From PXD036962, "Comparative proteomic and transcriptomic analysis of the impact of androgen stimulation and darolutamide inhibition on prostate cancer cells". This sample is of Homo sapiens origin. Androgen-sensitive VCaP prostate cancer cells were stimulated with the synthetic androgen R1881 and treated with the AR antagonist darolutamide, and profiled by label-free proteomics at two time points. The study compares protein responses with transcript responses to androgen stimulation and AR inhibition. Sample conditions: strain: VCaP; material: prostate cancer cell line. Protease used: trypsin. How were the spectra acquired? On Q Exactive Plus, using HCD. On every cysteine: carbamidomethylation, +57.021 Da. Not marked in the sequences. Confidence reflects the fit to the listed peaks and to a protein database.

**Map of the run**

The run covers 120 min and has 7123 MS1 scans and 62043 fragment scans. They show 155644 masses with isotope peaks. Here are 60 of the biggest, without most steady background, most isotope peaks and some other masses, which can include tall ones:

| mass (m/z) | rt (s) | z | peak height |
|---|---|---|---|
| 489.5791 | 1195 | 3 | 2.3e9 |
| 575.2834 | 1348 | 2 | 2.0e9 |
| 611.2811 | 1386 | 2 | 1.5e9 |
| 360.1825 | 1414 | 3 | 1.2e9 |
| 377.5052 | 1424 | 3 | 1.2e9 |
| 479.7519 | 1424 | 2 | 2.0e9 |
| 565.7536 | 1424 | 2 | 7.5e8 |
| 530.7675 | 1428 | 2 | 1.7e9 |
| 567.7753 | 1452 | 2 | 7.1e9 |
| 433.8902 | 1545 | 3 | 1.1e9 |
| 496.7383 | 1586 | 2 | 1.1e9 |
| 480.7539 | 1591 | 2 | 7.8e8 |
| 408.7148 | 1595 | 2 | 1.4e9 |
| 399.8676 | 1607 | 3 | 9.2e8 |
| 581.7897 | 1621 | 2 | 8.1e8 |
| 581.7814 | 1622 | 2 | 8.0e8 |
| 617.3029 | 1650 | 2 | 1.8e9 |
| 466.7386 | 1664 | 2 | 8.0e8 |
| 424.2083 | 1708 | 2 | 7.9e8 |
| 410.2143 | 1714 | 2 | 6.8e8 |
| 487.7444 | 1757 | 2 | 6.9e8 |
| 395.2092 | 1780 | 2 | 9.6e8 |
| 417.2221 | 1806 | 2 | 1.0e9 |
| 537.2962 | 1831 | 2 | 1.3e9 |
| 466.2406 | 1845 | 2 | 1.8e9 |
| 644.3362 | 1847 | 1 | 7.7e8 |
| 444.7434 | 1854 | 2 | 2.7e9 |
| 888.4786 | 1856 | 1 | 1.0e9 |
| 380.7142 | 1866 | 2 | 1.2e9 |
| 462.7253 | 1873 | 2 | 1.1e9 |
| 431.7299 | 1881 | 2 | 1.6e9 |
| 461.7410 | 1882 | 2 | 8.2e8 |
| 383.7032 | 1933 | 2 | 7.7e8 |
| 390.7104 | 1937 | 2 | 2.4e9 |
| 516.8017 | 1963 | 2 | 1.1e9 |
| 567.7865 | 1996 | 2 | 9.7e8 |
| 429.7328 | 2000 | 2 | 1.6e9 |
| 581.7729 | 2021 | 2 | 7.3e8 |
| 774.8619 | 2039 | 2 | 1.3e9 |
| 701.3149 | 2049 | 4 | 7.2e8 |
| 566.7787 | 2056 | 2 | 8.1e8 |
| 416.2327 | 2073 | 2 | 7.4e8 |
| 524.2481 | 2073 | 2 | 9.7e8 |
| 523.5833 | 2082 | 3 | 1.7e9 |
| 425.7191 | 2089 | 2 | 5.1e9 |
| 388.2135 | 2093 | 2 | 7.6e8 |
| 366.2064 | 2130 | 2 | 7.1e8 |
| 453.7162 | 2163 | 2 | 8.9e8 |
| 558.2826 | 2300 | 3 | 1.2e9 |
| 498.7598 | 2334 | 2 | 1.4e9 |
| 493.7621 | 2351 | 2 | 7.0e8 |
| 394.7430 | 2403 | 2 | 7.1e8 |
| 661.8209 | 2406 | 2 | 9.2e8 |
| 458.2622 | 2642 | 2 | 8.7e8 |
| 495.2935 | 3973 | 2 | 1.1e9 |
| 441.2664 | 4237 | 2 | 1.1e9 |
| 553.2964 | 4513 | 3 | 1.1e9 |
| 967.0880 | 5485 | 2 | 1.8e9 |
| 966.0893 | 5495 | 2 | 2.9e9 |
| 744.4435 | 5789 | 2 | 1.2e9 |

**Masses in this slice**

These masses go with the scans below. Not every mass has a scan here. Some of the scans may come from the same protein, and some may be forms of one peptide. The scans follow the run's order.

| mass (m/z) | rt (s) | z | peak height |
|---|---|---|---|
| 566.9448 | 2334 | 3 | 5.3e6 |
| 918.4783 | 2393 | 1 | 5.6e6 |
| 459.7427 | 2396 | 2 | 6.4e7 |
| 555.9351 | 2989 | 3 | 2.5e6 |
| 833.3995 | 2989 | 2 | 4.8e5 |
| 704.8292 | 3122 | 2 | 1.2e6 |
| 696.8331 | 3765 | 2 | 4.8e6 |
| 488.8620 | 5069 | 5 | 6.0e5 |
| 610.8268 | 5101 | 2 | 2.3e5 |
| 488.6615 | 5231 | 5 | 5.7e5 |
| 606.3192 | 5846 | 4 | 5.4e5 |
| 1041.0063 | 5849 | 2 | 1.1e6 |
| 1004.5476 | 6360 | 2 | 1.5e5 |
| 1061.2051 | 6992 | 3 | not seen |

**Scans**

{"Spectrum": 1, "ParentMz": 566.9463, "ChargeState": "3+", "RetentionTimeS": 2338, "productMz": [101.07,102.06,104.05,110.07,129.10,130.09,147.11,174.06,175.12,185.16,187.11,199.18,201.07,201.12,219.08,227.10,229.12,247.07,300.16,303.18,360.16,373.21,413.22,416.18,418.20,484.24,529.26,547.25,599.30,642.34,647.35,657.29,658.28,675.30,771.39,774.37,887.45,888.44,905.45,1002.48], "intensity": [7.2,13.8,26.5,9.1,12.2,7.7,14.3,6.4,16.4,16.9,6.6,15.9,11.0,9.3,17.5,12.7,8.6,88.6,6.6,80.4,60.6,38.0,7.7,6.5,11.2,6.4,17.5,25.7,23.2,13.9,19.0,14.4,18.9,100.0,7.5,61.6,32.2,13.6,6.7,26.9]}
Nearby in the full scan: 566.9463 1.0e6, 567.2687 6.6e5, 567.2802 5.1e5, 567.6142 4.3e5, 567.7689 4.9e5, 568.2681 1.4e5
Candidate: KGDDLLETNNPEPEK
Reliability: very high
Protein: Trimethylguanosine synthase (TGS1, Q96RS0)
Peak assignments: 373.21: y3 | 599.30: y5 | 529.26: b5 | 147.11: y1 | 642.34: b6 | 102.06: imm(E) | 129.10: y1-H2O | 130.09: y1-NH3 | 771.39: b7 | 300.16: y5(2+) | 187.11: y3(2+) | 416.18: b4 | 484.24: y4-H2O
Probable co-eluting peptide: MDLVQEDQR, charge 2, m/z 567.27; its peaks: 175.12: y1 | 247.07: b2 | 303.18: y2 | 360.16: b3 | 418.20: y3 | 547.25: y4 | 675.30: y5 | 774.37: y6 | 887.45: y7 | 1002.48: y8

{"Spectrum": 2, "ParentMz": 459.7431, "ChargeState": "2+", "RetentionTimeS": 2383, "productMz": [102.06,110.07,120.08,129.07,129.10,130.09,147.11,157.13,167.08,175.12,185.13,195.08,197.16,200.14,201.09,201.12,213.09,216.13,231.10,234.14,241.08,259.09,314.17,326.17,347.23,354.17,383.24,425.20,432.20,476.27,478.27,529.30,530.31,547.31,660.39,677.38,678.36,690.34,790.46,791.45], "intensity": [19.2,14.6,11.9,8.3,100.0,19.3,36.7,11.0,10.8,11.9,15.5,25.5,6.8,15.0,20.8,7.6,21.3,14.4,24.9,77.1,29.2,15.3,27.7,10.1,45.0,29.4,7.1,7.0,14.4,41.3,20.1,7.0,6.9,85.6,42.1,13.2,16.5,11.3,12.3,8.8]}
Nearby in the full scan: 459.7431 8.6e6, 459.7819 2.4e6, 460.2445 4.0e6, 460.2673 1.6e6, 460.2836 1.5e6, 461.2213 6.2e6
Candidate: EELAELSK
Reliability: very high
Protein: Tetratricopeptide repeat protein 19, mitochondrial (TTC19, Q6DKK2)
Peak assignments: 129.10: y1-H2O | 547.31: y5 | 234.14: y2 | 347.23: y3 | 660.39: y6 | 476.27: y4 | 147.11: y1 | 354.17: b3-H2O | 241.08: b2-H2O | 314.17: internal ELA | 231.10: a2 | 201.09: internal AE | 130.09: y1-NH3 | 102.06: a1 | 185.13: internal LA | 259.09: b2 | 216.13: y2-H2O | 157.13: internal LA-CO | 201.12: internal LS | 529.30: y5-H2O | 425.20: b4-H2O

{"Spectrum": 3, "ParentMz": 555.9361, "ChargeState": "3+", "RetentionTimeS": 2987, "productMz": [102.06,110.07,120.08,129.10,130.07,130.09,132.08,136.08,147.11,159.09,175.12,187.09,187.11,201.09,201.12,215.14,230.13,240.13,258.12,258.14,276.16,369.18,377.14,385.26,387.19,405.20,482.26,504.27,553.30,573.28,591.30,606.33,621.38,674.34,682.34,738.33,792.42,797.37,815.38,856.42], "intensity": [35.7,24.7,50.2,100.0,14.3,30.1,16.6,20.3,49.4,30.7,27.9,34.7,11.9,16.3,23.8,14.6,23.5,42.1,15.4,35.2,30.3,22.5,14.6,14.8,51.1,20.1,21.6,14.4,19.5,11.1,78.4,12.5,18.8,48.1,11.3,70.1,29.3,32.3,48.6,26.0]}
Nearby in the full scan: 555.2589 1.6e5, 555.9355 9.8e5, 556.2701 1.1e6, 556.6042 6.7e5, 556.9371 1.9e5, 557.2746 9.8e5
Candidate: EKELAEDIM[Oxidation]SVEEK
Reliability: very high
Protein: Tetratricopeptide repeat protein 19, mitochondrial (TTC19, Q6DKK2)
Peak assignments: 129.10: y1-H2O | 591.30: y5 | 738.33: y6 | 387.19: b3 | 147.11: y1 | 815.38: b7 | 674.34: y6-CH4SO | 240.13: b2-H2O | 102.06: a1 | 258.14: b2 | 797.37: b7-H2O | 276.16: y2 | 130.09: y1-NH3 | 369.18: b3-H2O | 482.26: b4-H2O | 405.20: y3 | 553.30: b5-H2O | 201.09: internal AE | 504.27: y4 | 187.11: internal SV | 682.34: b6-H2O | 573.28: y5-H2O

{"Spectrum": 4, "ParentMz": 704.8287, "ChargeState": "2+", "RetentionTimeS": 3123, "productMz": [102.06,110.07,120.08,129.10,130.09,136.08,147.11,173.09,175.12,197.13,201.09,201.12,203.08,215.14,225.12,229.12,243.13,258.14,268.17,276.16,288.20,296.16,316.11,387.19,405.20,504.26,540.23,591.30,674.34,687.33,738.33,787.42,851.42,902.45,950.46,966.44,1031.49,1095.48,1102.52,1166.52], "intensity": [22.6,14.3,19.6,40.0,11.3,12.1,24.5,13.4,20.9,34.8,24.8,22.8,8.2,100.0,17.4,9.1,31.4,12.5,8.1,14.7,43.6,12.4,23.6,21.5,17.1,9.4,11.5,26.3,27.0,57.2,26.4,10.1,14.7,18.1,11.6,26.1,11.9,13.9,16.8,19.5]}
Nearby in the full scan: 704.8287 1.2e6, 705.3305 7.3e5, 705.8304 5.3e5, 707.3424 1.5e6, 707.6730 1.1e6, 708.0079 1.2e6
Against scan 3, this peptide measures about 257.14 Da lighter. The peaks in common include that scan's y1, y2, y3, y4, y5 and y6.
Candidate: ELAEDIM[Oxidation]SVEEK
Reliability: very high
Protein: Tetratricopeptide repeat protein 19, mitochondrial (TTC19, Q6DKK2)
Peak assignments: 215.14: a2 | 129.10: y1-H2O | 243.13: b2 | 738.33: y6 | 591.30: y5 | 966.44: y8 | 201.09: internal AE | 147.11: y1 | 316.11: internal AED | 201.12: internal DI-CO | 102.06: a1 | 387.19: y3-H2O | 1166.52: y10 | 902.45: y8-CH4SO | 225.12: b2-H2O | 405.20: y3 | 1102.52: y10-CH4SO | 276.16: y2 | 851.42: y7 | 1095.48: y9 | 173.09: internal AE-CO | 258.14: y2-H2O | 296.16: b3-H2O | 1031.49: y9-CH4SO | 540.23: b5-H2O | 130.09: y1-NH3 | 787.42: y7-CH4SO | 504.26: y4 | 229.12: internal DI

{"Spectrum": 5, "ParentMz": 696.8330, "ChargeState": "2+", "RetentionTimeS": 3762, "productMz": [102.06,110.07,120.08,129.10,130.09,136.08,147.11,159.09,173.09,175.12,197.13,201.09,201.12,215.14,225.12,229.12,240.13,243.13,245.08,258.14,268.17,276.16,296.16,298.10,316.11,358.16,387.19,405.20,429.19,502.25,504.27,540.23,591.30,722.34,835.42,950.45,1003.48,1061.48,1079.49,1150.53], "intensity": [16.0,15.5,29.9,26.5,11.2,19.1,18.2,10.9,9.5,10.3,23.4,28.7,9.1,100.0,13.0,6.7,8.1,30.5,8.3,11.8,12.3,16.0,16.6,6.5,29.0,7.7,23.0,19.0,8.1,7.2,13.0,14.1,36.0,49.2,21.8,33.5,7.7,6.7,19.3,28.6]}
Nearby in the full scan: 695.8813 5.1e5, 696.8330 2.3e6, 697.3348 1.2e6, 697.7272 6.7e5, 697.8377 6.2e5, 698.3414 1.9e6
Compared with scan 4, the neutral mass is about 15.99 Da lighter. Shared peaks include scan 4's b2, y1, y2, y3, y4 and y5. Shifted by that mass: that scan's y6 to 722.34, y7 to 835.42, y8 to 950.45, y9 to 1079.49, y10 to 1150.53.
Candidate: ELAEDIMSVEEK
Reliability: very high
Protein: Tetratricopeptide repeat protein 19, mitochondrial (TTC19, Q6DKK2)
Peak assignments: 215.14: a2 | 722.34: y6 | 591.30: y5 | 950.45: y8 | 243.13: b2 | 316.11: internal AED | 201.09: internal AE | 1150.53: y10 | 129.10: y1-H2O | 387.19: y3-H2O | 835.42: y7 | 1079.49: y9 | 405.20: y3 | 147.11: y1 | 296.16: b3-H2O | 102.06: a1 | 276.16: y2 | 540.23: b5-H2O | 504.27: y4 | 225.12: b2-H2O | 258.14: y2-H2O | 130.09: y1-NH3 | 173.09: internal AE-CO | 201.12: internal DI-CO | 245.08: internal ED | 358.16: internal EDI | 229.12: internal DI | 1061.48: y9-H2O | 298.10: internal AED-H2O

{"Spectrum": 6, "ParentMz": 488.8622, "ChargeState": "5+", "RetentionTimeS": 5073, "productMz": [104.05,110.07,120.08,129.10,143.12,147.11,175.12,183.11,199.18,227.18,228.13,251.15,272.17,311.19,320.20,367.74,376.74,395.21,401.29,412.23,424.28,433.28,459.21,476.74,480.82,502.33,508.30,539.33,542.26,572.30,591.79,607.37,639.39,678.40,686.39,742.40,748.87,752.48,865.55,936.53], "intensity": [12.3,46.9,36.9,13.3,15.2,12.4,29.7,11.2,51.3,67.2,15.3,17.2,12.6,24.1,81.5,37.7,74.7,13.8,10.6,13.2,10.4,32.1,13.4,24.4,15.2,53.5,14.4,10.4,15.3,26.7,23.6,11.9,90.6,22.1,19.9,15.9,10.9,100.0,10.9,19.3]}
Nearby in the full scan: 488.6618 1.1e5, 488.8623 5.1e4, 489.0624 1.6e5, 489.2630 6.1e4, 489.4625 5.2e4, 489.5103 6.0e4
Candidate: QINHPELHMVLSNLAAVLM[Oxidation]HR via the M+1 peak
Reliability: low
Protein: Tetratricopeptide repeat protein 19, mitochondrial (TTC19, Q6DKK2), if the peptide is right
Peak assignments: 110.07: imm(H) | 175.12: y1 | 572.30: y4 | 476.74: b8-NH3(2+) | 591.79: b10-NH3(2+) | 678.40: y6-CH4SO | 742.40: y6 | 542.26: b9-NH3(2+) | 508.30: y4-CH4SO | 395.21: y3-CH4SO | 459.21: y3 | 104.05: imm(M) | 607.37: y5-CH4SO | 748.87: b13-NH3(2+)

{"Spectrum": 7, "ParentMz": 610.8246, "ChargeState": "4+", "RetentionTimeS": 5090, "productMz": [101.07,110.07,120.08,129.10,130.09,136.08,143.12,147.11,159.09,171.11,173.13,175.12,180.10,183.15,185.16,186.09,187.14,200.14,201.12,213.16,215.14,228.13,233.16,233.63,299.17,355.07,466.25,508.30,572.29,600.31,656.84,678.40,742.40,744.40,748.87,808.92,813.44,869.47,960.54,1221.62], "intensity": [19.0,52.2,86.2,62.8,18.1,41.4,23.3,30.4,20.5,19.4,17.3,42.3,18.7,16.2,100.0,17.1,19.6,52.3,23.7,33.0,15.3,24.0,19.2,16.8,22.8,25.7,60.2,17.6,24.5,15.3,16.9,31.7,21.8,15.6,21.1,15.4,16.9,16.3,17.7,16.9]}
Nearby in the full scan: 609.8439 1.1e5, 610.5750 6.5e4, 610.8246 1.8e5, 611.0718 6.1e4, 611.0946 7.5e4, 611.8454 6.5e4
Candidate: QINHPELHMVLSNLAAVLM[Oxidation]HR via the M+1 peak
Reliability: high
Protein: Tetratricopeptide repeat protein 19, mitochondrial (TTC19, Q6DKK2)
Peak assignments: 110.07: imm(H) | 175.12: y1 | 678.40: y6-CH4SO | 572.29: y4 | 299.17: internal NLA | 742.40: y6 | 748.87: b13-NH3(2+) | 101.07: a1 | 508.30: y4-CH4SO | 656.84: b11(2+) | 813.44: y7 | 600.31: b10(2+)

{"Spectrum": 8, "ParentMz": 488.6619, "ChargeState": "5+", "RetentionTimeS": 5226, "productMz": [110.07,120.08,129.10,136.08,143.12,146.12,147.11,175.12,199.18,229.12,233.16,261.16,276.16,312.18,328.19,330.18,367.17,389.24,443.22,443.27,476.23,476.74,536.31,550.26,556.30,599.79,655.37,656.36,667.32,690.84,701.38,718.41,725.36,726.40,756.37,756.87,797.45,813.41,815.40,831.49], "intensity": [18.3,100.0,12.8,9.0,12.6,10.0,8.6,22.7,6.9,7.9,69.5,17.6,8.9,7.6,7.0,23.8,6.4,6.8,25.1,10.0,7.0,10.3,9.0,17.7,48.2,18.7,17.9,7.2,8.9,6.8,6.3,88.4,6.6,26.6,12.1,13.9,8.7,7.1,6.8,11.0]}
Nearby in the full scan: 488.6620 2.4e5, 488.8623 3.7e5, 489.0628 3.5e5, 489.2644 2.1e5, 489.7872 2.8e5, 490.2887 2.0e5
Candidate: QINHPELHM[Oxidation]VLSNLAAVLMHR
Reliability: high
Protein: Tetratricopeptide repeat protein 19, mitochondrial (TTC19, Q6DKK2)
Peak assignments: 556.30: y4 | 726.40: y6 | 443.22: y3 | 175.12: y1 | 599.79: b10-NH3(2+) | 110.07: imm(H) | 655.37: y5 | 550.26: b9-NH3(2+) | 756.87: b13-NH3(2+) | 756.37: b13-H2O(2+) | 476.74: b8-NH3(2+) | 797.45: y7 | 312.18: y2 | 813.41: b14-NH3(2+) | 476.23: b4-NH3 | 328.19: y5(2+)

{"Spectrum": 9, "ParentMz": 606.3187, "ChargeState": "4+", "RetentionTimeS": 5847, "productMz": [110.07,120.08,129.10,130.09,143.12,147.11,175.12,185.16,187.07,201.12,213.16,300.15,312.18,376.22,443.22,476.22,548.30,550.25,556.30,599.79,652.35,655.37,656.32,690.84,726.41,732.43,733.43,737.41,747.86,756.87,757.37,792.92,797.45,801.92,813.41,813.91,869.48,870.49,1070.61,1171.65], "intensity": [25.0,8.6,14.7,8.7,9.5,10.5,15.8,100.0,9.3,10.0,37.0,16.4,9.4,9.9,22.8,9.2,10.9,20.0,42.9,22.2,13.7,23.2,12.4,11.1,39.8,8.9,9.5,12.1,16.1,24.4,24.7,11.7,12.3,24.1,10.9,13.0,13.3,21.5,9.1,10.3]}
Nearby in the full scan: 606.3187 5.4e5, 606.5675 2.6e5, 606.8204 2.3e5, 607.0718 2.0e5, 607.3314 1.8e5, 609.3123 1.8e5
Relative to scan 8, this peptide measures about 17.03 Da lighter. Shared peaks include scan 8's y1, y2, y3, y4, y5, y6 and y7.
Candidate: [Gln->pyro-Glu]-QINHPELHM[Oxidation]VLSNLAAVLMHR
Reliability: very high
Protein: Tetratricopeptide repeat protein 19, mitochondrial (TTC19, Q6DKK2)
Peak assignments: 185.16: internal VL-CO | 556.30: y4 | 726.41: y6 | 213.16: internal VL | 110.07: imm(H) | 757.37: b13(2+)+i | 756.87: b13(2+) | 655.37: y5 | 443.22: y3 | 599.79: b10(2+) | 550.25: b9(2+) | 747.86: b13-H2O(2+) | 175.12: y1 | 813.91: b14(2+)+i | 656.32: b11(2+) | 797.45: y7 | 690.84: b12-H2O(2+) | 813.41: b14(2+) | 201.12: internal LS | 312.18: y2 | 476.22: b4

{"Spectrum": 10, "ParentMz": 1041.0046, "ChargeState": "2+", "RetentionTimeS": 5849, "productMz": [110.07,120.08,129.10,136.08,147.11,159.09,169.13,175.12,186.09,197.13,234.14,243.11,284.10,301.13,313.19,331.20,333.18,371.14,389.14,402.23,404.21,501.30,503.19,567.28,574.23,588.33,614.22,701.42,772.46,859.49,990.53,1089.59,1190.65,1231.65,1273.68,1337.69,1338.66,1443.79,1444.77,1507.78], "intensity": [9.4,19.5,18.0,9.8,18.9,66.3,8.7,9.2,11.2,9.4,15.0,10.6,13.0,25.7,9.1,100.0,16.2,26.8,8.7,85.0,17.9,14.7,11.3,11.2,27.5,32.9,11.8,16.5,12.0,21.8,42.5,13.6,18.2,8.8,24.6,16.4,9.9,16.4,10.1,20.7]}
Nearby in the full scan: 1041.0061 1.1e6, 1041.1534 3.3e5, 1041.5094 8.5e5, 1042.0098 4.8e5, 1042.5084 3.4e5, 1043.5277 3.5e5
Candidate: DSWNAGIM[Oxidation]TVMSALSVAPSK
Reliability: very high
Protein: MICOS complex subunit MIC13 (MICOS13, Q5XKP0)
Peak assignments: 331.20: y3 | 402.23: y4 | 159.09: imm(W) | 990.53: y10 | 588.33: y6 | 574.23: b5 | 371.14: b3-H2O | 301.13: internal WN | 1273.68: y13-CH4SO | 859.49: y9 | 1507.78: y15 | 147.11: y1 | 1190.65: y12 | 129.10: y1-H2O | 701.42: y7 | 1443.79: y15-CH4SO | 1337.69: y13 | 234.14: y2 | 501.30: y5 | 1089.59: y11 | 614.22: b6-NH3 | 503.19: b4 | 186.09: internal NA | 243.11: internal NAG | 313.19: y3-H2O | 389.14: b3

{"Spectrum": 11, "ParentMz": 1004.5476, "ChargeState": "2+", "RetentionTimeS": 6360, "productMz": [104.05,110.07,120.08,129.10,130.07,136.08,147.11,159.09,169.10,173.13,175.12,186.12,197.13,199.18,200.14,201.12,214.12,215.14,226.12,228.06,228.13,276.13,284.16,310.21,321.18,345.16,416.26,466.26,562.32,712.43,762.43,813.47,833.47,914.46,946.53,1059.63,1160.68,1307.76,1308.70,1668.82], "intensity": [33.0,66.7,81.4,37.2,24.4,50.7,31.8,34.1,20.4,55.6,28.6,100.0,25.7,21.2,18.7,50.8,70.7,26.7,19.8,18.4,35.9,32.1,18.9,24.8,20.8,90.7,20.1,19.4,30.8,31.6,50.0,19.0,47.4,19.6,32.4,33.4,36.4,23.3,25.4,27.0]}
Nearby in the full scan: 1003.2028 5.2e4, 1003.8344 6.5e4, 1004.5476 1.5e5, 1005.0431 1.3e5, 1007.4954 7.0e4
Candidate: NVMLENFTLLASLGLASSK
Reliability: very high
Protein: Zinc finger protein 419 (ZNF419, Q96HQ0) (or a close relative)
Peak assignments: 186.12: a2 | 345.16: b3 | 120.08: imm(F) | 214.12: b2 | 173.13: internal SL-CO | 201.12: internal SL | 762.43: y8 | 833.47: y9 | 129.10: y1-H2O | 1160.68: y12 | 1059.63: y11 | 104.05: imm(M) | 147.11: y1 | 562.32: y6 | 215.14: internal TL | 197.13: internal TL-H2O | 1307.76: y13 | 321.18: y3

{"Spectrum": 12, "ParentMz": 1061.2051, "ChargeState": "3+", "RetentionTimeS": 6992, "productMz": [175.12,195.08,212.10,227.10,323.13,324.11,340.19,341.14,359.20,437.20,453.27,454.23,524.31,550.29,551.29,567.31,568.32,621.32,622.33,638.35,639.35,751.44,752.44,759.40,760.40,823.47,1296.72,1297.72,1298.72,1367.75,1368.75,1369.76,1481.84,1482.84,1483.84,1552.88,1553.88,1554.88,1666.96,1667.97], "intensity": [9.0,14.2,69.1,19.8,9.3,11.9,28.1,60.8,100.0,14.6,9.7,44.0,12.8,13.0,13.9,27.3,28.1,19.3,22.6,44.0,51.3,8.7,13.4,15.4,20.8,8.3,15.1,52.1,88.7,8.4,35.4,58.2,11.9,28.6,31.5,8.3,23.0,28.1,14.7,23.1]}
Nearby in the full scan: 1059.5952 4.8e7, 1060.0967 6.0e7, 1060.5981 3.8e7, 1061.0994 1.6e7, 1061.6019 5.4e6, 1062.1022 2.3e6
Candidate: not identified

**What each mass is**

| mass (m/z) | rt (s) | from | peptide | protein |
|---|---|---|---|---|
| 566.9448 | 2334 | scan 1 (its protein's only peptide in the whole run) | KGDDLLETNNPEPEK | TGS1 (rests on one peptide) |
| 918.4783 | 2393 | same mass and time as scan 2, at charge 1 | EELAELSK | TTC19 |
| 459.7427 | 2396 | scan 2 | EELAELSK | TTC19 |
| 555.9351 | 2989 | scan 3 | EKELAEDIM[Oxidation]SVEEK | TTC19 |
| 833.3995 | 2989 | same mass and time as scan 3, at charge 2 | EKELAEDIM[Oxidation]SVEEK | TTC19 |
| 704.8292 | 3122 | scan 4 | ELAEDIM[Oxidation]SVEEK | TTC19 |
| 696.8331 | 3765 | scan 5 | ELAEDIMSVEEK | TTC19 |
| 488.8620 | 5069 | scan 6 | QINHPELHMVLSNLAAVLM[Oxidation]HR via the M+1 peak (uncertain) | TTC19, if the peptide is right |
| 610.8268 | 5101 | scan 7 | QINHPELHMVLSNLAAVLM[Oxidation]HR via the M+1 peak | TTC19 |
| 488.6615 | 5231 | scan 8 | QINHPELHM[Oxidation]VLSNLAAVLMHR | TTC19 |
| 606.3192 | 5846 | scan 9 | [Gln->pyro-Glu]-QINHPELHM[Oxidation]VLSNLAAVLMHR | TTC19 |
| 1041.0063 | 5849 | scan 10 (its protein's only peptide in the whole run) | DSWNAGIM[Oxidation]TVMSALSVAPSK | MICOS13 (rests on one peptide) |
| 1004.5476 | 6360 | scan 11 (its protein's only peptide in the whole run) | NVMLENFTLLASLGLASSK | ZNF419 (or a close relative) (rests on one peptide) |
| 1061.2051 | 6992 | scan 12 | not assigned | - |

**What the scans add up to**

- Scans 2, 3, 4, 5, 7, 8 and 9: 4 peptides of Tetratricopeptide repeat protein 19, mitochondrial (TTC19, Q6DKK2). These scans cover residues 216-229, 311-331 and 362-369 of its 380 residues. Scan 6 may belong here too.